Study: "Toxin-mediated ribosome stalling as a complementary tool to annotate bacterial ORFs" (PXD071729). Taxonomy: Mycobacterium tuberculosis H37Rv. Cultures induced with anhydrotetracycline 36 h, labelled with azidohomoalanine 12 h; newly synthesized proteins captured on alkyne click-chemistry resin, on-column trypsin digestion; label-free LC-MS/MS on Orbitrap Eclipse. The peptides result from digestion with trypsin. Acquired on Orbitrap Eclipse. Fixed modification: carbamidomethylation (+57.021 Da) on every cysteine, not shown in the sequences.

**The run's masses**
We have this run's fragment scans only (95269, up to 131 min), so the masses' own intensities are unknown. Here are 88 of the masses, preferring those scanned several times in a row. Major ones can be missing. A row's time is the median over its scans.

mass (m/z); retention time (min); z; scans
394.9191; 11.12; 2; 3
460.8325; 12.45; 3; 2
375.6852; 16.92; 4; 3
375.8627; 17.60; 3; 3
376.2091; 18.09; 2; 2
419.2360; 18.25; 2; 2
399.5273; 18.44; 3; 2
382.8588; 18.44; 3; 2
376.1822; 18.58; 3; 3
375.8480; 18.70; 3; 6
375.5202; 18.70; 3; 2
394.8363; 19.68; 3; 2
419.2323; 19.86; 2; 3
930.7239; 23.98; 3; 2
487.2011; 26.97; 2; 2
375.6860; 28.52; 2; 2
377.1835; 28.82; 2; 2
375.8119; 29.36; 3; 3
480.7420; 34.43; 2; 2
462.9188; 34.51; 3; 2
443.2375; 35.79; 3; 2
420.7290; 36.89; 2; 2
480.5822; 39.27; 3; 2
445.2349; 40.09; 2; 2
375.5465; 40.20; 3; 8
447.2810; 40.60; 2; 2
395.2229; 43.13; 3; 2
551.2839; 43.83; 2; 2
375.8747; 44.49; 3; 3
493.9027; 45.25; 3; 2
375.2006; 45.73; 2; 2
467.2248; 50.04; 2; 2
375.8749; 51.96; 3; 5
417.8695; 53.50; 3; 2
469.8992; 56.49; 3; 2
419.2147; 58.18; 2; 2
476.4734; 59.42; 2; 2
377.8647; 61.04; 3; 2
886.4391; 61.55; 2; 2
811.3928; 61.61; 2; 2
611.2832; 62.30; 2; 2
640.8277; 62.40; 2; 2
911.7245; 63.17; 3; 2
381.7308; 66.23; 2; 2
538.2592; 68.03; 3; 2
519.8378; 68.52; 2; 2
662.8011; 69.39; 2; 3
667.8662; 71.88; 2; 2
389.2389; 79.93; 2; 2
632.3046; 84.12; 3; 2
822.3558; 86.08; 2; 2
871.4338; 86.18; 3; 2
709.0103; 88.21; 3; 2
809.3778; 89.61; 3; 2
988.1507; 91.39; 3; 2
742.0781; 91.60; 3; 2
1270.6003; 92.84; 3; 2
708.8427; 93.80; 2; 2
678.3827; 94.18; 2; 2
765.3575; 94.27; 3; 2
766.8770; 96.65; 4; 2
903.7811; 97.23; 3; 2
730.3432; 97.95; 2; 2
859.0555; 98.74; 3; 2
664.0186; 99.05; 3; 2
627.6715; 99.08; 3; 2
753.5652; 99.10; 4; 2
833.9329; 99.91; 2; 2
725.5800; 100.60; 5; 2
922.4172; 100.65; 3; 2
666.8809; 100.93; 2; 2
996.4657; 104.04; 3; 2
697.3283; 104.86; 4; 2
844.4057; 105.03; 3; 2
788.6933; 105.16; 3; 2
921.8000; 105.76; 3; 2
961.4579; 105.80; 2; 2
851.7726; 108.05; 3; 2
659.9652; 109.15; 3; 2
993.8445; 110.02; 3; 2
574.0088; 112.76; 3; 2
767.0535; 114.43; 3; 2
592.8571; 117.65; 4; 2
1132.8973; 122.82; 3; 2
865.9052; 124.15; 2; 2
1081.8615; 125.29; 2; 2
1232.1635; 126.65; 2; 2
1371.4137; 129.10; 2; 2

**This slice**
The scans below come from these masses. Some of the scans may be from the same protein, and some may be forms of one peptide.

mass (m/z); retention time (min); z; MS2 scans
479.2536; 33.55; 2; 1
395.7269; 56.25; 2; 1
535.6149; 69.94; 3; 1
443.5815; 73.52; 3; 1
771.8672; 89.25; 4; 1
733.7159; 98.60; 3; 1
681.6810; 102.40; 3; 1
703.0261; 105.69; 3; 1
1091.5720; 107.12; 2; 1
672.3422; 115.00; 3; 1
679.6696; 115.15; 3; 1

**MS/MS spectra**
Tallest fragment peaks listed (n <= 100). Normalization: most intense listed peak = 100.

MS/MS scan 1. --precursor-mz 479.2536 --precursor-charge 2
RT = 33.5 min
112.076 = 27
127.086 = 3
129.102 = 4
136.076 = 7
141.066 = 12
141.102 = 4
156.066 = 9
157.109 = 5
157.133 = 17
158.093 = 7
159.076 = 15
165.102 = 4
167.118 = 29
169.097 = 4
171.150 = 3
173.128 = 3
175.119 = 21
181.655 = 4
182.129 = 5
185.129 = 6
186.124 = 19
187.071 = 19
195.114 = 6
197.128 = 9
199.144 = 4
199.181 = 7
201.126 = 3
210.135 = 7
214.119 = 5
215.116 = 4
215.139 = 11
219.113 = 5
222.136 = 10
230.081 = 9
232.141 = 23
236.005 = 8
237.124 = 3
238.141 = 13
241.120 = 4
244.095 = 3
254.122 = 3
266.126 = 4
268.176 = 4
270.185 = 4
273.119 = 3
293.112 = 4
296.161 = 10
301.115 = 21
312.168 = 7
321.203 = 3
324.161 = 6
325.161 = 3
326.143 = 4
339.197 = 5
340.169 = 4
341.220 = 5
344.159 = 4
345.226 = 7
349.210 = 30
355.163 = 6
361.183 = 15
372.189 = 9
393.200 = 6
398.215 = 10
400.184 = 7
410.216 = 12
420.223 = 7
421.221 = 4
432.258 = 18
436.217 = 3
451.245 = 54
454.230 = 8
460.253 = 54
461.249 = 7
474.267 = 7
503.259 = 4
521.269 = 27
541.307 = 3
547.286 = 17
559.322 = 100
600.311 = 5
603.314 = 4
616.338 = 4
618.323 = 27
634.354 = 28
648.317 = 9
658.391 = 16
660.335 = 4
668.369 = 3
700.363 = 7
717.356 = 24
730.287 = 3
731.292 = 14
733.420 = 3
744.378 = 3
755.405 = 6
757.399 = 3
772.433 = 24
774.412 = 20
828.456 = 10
Match: [-17.0265]-QSTVVDLGR
Probability correct: 99%
From: Uncharacterized protein (CAB90_03641, A0A2I7WC05)
What each peak is:
  175.119 y1
  232.141 y2
  345.226 y3
  460.253 y4
  559.322 y5
  658.391 y6
  157.109 y1-H2O
  158.093 y1-NH3
  215.116 y2-NH3
  541.307 y5-H2O
  828.456 y8-H2O
Likely also present: GENVVVEGR/2 at m/z 479.75, with b2 187.071, b3 301.115, y3 361.183, b4 400.184, y7 772.433

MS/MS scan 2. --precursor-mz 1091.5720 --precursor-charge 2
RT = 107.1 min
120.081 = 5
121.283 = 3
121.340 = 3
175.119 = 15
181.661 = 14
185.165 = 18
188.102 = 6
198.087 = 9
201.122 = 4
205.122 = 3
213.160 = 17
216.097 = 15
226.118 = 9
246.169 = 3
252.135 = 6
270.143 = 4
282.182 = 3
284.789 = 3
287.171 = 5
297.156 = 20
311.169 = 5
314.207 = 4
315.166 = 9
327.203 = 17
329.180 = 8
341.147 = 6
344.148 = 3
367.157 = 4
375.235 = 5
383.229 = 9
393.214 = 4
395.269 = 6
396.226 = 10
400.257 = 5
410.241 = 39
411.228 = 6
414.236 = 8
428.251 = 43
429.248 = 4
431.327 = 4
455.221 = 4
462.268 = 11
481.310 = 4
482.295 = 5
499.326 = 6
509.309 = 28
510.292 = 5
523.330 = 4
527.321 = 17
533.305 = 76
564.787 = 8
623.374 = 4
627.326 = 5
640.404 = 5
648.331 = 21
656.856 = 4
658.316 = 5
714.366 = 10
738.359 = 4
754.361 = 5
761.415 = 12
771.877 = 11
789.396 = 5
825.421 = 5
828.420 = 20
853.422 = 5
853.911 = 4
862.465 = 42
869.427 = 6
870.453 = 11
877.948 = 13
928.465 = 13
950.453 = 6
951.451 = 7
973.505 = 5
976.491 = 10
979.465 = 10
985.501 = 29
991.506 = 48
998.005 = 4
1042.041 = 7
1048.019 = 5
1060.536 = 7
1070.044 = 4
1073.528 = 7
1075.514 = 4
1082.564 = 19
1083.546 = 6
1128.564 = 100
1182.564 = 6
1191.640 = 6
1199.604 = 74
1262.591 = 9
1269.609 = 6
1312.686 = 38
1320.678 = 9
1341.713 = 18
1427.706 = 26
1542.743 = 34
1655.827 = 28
Match: VLNTVLDDLAHETLDASTVR
Probability correct: 99%
From: S-adenosylmethionine synthase (metK, P9WGV1)
What each peak is:
  175.119 y1
  375.235 y3
  462.268 y4
  533.305 y5
  648.331 y6
  761.415 y7
  862.465 y8
  991.506 y9
  1128.564 y10
  564.787 y10²⁺
  1199.604 y11
  1312.686 y12
  1427.706 y13
  714.366 y13²⁺
  1542.743 y14
  771.877 y14²⁺
  1655.827 y15
  828.420 y15²⁺
  877.948 y16²⁺
  928.465 y17²⁺
  985.501 y18²⁺
  1042.041 y19²⁺
  213.160 b2
  327.203 b3
  428.251 b4
  527.321 b5
  640.404 b6
  870.453 b8
  1191.640 b11
  1320.678 b12
  825.421 b15²⁺
  973.505 y9-H2O
  1182.564 y11-NH3
  976.491 y18-H2O²⁺
  410.241 b4-H2O
  411.228 b4-NH3
  509.309 b5-H2O
  510.292 b5-NH3
  623.374 b6-NH3
  853.422 b8-NH3
  185.165 a2
  400.257 a4
  499.326 a5
  1082.564 precursor-H2O²⁺
  188.102 internal NT-CO
  198.087 internal NT-H2O
  201.122 internal TV
  216.097 internal NT
  297.156 internal NTV-H2O
  314.207 internal TVL
  315.166 internal NTV
  329.180 internal LNT
  344.148 internal LDD

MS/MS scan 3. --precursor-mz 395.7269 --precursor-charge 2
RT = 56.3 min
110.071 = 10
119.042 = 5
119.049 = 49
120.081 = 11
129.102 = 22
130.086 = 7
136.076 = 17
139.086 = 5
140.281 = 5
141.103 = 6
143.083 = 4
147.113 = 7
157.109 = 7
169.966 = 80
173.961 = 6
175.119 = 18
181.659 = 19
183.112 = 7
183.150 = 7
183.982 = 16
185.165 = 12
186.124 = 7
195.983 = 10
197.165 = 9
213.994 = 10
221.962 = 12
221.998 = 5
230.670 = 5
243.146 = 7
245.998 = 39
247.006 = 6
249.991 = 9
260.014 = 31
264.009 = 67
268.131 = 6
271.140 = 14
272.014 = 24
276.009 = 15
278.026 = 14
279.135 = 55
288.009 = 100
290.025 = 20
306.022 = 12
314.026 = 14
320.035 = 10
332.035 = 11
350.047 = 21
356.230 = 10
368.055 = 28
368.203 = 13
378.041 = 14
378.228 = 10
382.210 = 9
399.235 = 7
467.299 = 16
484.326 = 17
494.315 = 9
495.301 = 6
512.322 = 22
Match: no reliable match

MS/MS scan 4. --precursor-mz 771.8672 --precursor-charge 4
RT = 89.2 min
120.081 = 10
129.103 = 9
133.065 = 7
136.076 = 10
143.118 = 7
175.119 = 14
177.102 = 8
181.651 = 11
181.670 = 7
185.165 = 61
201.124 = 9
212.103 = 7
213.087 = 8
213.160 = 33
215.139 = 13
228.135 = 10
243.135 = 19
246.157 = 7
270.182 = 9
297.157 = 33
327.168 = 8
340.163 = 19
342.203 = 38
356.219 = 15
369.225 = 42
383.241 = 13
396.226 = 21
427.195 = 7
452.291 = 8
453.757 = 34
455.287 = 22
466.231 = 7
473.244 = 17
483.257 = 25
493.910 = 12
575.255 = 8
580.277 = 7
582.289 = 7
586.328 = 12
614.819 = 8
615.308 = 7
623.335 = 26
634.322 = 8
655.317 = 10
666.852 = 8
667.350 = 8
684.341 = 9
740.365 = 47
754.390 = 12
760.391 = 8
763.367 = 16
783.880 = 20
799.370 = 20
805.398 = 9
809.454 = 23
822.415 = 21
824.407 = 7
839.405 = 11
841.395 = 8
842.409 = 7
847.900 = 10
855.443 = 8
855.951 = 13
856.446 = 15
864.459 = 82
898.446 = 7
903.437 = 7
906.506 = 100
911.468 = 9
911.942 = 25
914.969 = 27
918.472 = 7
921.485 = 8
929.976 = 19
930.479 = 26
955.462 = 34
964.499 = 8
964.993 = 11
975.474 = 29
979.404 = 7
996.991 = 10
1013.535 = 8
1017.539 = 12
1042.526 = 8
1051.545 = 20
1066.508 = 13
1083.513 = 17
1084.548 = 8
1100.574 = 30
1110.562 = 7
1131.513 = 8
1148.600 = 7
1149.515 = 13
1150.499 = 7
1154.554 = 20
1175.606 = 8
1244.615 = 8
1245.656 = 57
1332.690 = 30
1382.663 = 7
Match: GFDGATCGVNIGIGAQSPDIAQGVDTAHEAR
Probability correct: 99%
From: S-adenosylmethionine synthase (metK, P9WGV1)
What each peak is:
  175.119 y1
  246.157 y2
  684.341 y6
  799.370 y7
  898.446 y8
  955.462 y9
  1083.513 y10
  1154.554 y11
  634.322 y12²⁺
  1382.663 y13
  740.365 y14²⁺
  493.910 y14³⁺
  783.880 y15²⁺
  847.900 y16²⁺
  911.942 y18²⁺
  996.991 y20²⁺
  1110.562 y22²⁺
  903.437 y27³⁺
  979.404 b10
  1149.515 b12
  1066.508 y10-NH3
  839.405 y16-NH3²⁺
  177.102 a2
  228.135 internal GIG
  582.289 internal PDIAQG
  120.081 Imm-F
Likely also present: VLELMPAQVSPNQPPETVHVK/3 at m/z 771.75, with b2 213.160, b3 342.203, y3 383.241, b4 455.287, b5 586.328, y7 809.454, y8 906.506, y10 1148.600, y11 1245.656, y12 1332.690

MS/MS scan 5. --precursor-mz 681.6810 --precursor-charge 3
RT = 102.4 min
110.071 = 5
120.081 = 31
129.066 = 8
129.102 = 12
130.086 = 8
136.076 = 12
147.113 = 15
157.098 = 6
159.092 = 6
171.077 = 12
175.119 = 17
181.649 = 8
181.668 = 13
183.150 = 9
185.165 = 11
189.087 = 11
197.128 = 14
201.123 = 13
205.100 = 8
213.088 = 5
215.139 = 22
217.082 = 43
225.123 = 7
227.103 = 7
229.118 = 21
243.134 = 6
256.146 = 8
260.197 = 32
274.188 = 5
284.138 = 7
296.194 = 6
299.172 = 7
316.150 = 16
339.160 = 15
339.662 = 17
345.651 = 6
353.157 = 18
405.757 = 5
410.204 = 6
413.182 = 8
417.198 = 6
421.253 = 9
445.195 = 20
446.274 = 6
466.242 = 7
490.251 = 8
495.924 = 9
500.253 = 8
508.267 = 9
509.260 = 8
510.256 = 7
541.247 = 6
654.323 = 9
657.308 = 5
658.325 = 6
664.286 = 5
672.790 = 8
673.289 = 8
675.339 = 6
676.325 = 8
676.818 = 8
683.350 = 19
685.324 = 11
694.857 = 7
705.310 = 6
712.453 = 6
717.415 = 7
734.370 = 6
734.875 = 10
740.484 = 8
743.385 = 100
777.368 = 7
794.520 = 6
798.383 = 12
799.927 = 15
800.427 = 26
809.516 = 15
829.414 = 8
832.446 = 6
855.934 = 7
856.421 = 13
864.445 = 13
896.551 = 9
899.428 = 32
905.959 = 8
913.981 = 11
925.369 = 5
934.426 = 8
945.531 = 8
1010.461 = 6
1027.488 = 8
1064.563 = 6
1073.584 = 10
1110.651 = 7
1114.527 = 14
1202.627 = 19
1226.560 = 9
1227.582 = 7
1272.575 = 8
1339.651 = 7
Match: TDVELPWEQLDKVDDLK
Probability correct: 99%
From: S-adenosylmethionine synthase (metK, P9WGV1)
What each peak is:
  147.113 y1
  260.197 y2
  490.251 y4
  717.415 y6
  832.446 y7
  945.531 y8
  1073.584 y9
  1202.627 y10
  694.857 y11²⁺
  743.385 y12²⁺
  799.927 y13²⁺
  864.445 y14²⁺
  913.981 y15²⁺
  217.082 b2
  316.150 b3
  445.195 b4
  129.102 y1-H2O
  130.086 y1-NH3
  734.875 y12-NH3²⁺
  855.934 y14-NH3²⁺
  189.087 a2
  417.198 a4
  413.182 internal PWE
  654.323 internal PWEQL
  159.092 Imm-W
  800.427 y13²⁺+i
Likely also present: EIEVGFPSASQTDFDFVR/3 at m/z 681.99, with y1 175.119, b2 243.134, y2 274.188, y3 421.253, b6 675.339, y5 683.350, y6 798.383, y7 899.428, y8 1027.488

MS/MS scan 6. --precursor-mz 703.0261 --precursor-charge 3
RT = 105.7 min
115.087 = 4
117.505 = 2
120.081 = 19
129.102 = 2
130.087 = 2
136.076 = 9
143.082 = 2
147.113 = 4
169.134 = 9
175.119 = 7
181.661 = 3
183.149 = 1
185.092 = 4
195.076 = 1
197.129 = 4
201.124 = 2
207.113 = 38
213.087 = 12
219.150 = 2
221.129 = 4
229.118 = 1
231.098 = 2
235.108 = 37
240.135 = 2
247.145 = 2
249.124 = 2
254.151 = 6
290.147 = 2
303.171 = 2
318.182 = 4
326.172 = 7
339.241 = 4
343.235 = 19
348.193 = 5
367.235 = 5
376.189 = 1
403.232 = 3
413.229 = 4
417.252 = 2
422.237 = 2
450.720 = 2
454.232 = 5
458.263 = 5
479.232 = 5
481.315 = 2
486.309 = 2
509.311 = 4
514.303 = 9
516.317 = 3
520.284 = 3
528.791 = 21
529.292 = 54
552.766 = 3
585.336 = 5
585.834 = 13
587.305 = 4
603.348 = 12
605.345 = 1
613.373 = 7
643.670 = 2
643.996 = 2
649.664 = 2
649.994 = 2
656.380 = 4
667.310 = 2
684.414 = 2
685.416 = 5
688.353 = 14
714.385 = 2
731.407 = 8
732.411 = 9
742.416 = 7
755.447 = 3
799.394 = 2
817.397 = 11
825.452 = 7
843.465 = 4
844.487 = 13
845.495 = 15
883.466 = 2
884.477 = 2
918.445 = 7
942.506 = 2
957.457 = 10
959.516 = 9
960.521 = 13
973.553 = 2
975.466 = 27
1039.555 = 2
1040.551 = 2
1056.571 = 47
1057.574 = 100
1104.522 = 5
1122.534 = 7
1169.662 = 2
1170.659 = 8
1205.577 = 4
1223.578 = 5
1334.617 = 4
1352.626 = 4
Match: AAPVGLFVETFGTETEDPVK
Probability correct: 99%
From: S-adenosylmethionine synthase (metK, P9WGV1)
What each peak is:
  147.113 y1
  343.235 y3
  458.263 y4
  587.305 y5
  688.353 y6
  817.397 y7
  918.445 y8
  975.466 y9
  1122.534 y10
  1223.578 y11
  1352.626 y12
  143.082 b2
  240.135 b3
  509.311 b6
  656.380 b7
  755.447 b8
  129.102 y1-H2O
  130.087 y1-NH3
  450.720 y8-H2O²⁺
  957.457 y9-H2O
  479.232 y9-H2O²⁺
  1104.522 y10-H2O
  552.766 y10-H2O²⁺
  1205.577 y11-H2O
  1334.617 y12-H2O
  115.087 a2
  481.315 a6
  254.151 internal PVG
  318.182 internal GLF
  367.235 internal PVGL
  376.189 internal FVE
  417.252 internal VGLF
  514.303 internal PVGLF
  613.373 internal PVGLFV
  120.081 Imm-F
Likely also present: AYLPDLQSILDR/2 at m/z 702.38, with y1 175.119, b2 235.108, y2 290.147, b3 348.193, y3 403.232, y4 516.317, y5 603.348, y6 731.407, y7 844.487, y8 959.516, y9 1056.571, y10 1169.662

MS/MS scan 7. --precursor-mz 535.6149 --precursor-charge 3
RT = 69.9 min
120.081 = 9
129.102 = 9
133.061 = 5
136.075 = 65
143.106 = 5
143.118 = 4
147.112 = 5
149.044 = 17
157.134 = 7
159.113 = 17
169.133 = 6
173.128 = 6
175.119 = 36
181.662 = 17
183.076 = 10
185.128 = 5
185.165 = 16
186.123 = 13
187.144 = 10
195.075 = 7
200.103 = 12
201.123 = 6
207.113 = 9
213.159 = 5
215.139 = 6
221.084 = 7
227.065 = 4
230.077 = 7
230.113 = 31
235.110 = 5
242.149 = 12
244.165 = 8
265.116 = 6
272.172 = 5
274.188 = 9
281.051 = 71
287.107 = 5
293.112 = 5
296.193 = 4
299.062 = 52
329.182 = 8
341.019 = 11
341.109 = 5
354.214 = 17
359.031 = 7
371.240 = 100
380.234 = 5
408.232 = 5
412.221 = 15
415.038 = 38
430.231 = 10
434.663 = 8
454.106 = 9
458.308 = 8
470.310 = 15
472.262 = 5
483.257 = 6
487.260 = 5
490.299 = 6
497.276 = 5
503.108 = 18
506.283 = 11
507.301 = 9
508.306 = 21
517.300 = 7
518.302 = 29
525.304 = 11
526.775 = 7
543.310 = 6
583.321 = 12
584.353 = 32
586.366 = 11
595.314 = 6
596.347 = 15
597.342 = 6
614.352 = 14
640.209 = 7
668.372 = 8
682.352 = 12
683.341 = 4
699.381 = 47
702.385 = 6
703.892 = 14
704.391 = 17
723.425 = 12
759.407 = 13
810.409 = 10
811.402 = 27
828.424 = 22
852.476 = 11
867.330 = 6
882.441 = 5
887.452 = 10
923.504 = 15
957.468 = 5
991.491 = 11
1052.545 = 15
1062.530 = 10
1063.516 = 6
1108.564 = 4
Match: TQVTIAYEDNVPVR
Probability correct: 99%
From: S-adenosylmethionine synthase (metK, P9WGV1)
What each peak is:
  175.119 y1
  274.188 y2
  371.240 y3
  186.123 y3²⁺
  470.310 y4
  584.353 y5
  699.381 y6
  828.424 y7
  991.491 y8
  1062.530 y9
  230.113 b2
  329.182 b3
  430.231 b4
  543.310 b5
  614.352 b6
  354.214 y3-NH3
  682.352 y6-NH3
  810.409 y7-H2O
  811.402 y7-NH3
  412.221 b4-H2O
  525.304 b5-H2O
  596.347 b6-H2O
  759.407 b7-H2O
  157.134 internal IA-CO
  173.128 internal VT-CO
  185.128 internal IA
  187.144 internal TI-CO
  201.123 internal VT
  207.113 internal AY-CO
  215.139 internal TI
  230.077 internal DN
  235.110 internal AY
  293.112 internal YE
  136.075 Imm-Y
Likely also present: AQAGLLEAEHQAIVR/3 at m/z 535.96, with b2 200.103, y4 458.308, y5 586.366, y6 723.425, y7 852.476, y8 923.504, y9 1052.545

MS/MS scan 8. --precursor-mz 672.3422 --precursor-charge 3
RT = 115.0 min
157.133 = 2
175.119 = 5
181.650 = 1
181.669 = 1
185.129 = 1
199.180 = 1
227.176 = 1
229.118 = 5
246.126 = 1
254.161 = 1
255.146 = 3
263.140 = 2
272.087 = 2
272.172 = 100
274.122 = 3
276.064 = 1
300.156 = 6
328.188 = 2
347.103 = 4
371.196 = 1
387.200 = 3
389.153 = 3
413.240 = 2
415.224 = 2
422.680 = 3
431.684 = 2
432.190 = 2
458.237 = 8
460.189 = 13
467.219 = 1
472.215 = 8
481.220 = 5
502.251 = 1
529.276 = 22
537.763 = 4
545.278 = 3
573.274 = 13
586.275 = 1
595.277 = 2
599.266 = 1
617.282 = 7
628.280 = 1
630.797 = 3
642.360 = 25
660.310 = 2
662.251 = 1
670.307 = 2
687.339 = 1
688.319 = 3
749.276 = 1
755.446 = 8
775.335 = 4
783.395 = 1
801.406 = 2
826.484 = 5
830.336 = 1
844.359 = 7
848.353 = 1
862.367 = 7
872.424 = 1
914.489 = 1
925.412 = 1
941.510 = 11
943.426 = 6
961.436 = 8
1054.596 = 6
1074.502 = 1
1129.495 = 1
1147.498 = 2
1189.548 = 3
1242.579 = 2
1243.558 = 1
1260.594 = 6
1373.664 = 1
Match: ICDAISDSVLDALLAADPR
Probability correct: 99%
From: S-adenosylmethionine synthase (metK, P9WGV1)
What each peak is:
  175.119 y1
  272.172 y2
  387.200 y3
  458.237 y4
  529.276 y5
  642.360 y6
  755.446 y7
  826.484 y8
  941.510 y9
  1054.596 y10
  274.122 b2
  389.153 b3
  460.189 b4
  573.274 b5
  660.310 b6
  775.335 b7
  862.367 b8
  961.436 b9
  1189.548 b11
  1260.594 b12
  1373.664 b13
  254.161 y2-H2O
  255.146 y2-NH3
  844.359 b8-H2O
  943.426 b9-H2O
  1242.579 b12-H2O
  246.126 a2
  432.190 a4
  545.278 a5
  157.133 internal AI-CO
  185.129 internal AI
  199.180 internal LL-CO
  227.176 internal LL
  229.118 internal LD
  276.064 internal CD
  300.156 internal DAI
  328.188 internal VLD
  347.103 internal CDA
  371.196 internal LAAD
  413.240 internal LDAL
  415.224 internal DSVL

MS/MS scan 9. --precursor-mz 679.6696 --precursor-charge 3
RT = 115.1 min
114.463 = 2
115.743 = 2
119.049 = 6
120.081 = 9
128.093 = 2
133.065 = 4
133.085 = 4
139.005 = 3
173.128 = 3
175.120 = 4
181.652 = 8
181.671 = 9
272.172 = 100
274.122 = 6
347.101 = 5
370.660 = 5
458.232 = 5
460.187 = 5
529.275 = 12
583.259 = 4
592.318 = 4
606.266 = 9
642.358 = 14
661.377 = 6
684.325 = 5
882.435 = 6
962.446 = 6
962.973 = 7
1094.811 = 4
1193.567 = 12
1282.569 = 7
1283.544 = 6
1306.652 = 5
Compared with scan 8, this peptide measures about 21.98 Da heavier. The peaks in common include scan 8's b2, b4, y1, y2, y4, y5 and y6. Shifted by that mass: that scan's b12 to 1282.569.
Match: ICDAISDSVLDALLAADPR with a sodium ion in place of a proton (+21.982 Da) (unlocalised)
Probability correct: 90%
From: S-adenosylmethionine synthase (metK, P9WGV1)
What each peak is:
  175.120 y1
  272.172 y2
  458.232 y4
  529.275 y5
  642.358 y6
  882.435 y17²⁺
  962.446 y18²⁺
  274.122 b2
  460.187 b4
  1282.569 b12
  347.101 internal CDA

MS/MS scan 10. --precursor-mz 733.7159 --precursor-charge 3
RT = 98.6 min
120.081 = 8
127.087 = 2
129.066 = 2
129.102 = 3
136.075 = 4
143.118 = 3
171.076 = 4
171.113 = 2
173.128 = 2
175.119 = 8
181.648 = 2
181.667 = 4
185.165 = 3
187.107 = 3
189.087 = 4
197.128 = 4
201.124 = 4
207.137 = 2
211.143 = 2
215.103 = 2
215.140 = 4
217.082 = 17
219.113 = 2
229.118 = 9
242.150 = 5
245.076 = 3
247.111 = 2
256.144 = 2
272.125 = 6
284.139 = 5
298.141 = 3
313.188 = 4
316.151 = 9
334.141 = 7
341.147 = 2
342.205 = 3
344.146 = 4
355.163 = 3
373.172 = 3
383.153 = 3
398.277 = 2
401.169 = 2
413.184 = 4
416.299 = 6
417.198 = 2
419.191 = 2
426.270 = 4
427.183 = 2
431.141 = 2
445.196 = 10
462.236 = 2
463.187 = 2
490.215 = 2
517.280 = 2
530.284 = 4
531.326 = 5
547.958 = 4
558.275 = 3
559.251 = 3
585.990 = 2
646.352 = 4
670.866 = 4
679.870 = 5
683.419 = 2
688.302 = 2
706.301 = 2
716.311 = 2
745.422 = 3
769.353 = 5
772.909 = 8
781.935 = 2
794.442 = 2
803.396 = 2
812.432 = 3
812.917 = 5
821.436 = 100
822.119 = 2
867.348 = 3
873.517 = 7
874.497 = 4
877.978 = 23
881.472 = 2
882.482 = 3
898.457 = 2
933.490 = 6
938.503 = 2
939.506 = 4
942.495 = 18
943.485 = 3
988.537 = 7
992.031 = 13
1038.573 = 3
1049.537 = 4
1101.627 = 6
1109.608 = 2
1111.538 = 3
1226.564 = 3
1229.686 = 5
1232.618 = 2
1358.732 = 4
Against scan 5, this peptide measures about 156.10 Da heavier. Shared peaks include that scan's b2, b3 and b4. Moved by the same mass: that scan's y2 to 416.299 (y3 here), y4 to 646.352 (y5 here), y6 to 873.517 (y7 here), y7 to 988.537 (y8 here), y8 to 1101.627 (y9 here).
Match: TDVELPWEQLDKVDDLKR
Probability correct: 99%
From: S-adenosylmethionine synthase (metK, P9WGV1)
What each peak is:
  175.119 y1
  416.299 y3
  531.326 y4
  646.352 y5
  745.422 y6
  873.517 y7
  988.537 y8
  1101.627 y9
  1229.686 y10
  1358.732 y11
  679.870 y11²⁺
  772.909 y12²⁺
  821.436 y13²⁺
  877.978 y14²⁺
  942.495 y15²⁺
  992.031 y16²⁺
  1049.537 y17²⁺
  217.082 b2
  316.151 b3
  445.196 b4
  558.275 b5
  670.866 y11-H2O²⁺
  812.432 y13-H2O²⁺
  812.917 y13-NH3²⁺
  933.490 y15-H2O²⁺
  298.141 b3-H2O
  427.183 b4-H2O
  189.087 a2
  417.198 a4
  530.284 a5
  187.107 internal DV-CO
  201.124 internal VE-CO
  211.143 internal LP
  215.103 internal DV
  229.118 internal VE
  242.150 internal QL
  256.144 internal PW-CO
  284.139 internal PW
  342.205 internal VEL
  344.146 internal DVE
  413.184 internal PWE
  769.353 internal PWEQLD

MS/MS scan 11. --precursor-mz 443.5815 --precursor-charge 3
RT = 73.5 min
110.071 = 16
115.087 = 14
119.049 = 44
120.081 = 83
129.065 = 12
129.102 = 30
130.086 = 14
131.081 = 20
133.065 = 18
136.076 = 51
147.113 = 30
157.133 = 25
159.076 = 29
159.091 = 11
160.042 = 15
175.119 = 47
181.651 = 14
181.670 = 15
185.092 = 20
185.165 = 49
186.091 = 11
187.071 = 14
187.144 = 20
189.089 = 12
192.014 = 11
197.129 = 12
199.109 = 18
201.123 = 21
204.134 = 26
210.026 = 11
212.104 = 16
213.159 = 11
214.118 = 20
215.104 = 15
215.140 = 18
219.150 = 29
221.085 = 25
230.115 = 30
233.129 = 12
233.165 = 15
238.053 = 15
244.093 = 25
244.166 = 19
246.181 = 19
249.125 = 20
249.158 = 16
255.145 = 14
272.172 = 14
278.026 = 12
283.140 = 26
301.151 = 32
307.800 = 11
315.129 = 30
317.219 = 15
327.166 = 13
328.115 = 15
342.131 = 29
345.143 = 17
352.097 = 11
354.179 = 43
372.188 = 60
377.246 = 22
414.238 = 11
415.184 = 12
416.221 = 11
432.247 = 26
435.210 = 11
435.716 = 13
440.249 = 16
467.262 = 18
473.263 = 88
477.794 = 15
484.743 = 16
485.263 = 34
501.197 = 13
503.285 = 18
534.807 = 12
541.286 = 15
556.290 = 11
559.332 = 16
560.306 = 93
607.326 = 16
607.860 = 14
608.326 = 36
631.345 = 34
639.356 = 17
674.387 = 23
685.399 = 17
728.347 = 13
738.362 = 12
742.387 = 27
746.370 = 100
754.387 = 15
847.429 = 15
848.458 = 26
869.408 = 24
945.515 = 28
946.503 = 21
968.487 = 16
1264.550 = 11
Match: NGVLPYLRPDGK
Probability correct: 90%
From: S-adenosylmethionine synthase (metK, P9WGV1)
What each peak is:
  147.113 y1
  204.134 y2
  685.399 y6
  848.458 y7
  945.515 y8
  473.263 y8²⁺
  129.102 y1-H2O
  130.086 y1-NH3
  301.151 y3-H2O
  136.076 Imm-Y
Likely also present: SAAAALVDAGADAVK/3 at m/z 443.91, with b2 159.076, b3 230.115, y2 246.181, y3 317.219, b5 372.188, y4 432.247, y5 503.285, y6 560.306, y7 631.345, y8 746.370

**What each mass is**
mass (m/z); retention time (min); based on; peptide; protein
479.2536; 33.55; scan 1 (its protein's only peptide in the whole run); [-17.0265]-QSTVVDLGR; Uncharacterized protein (A0A2I7WC05) (rests on one peptide)
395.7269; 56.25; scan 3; unassigned; -
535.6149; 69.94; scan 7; TQVTIAYEDNVPVR; metK
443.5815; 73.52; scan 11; NGVLPYLRPDGK; metK
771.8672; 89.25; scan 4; GFDGATCGVNIGIGAQSPDIAQGVDTAHEAR; metK
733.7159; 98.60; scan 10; TDVELPWEQLDKVDDLKR; metK
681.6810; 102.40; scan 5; TDVELPWEQLDKVDDLK; metK
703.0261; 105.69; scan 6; AAPVGLFVETFGTETEDPVK; metK
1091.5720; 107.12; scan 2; VLNTVLDDLAHETLDASTVR; metK
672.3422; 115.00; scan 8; ICDAISDSVLDALLAADPR; metK
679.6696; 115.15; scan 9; ICDAISDSVLDALLAADPR with a sodium ion in place of a proton (+21.982 Da); the site is not settled; metK

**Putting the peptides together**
- Scans 2, 4, 5, 6, 7, 8, 9, 10 and 11: 8 peptides of S-adenosylmethionine synthase (metK, P9WGV1). These scans cover residues 21-39, 89-119, 170-195, 223-242, 326-345 and 384-401 of its 403 residues.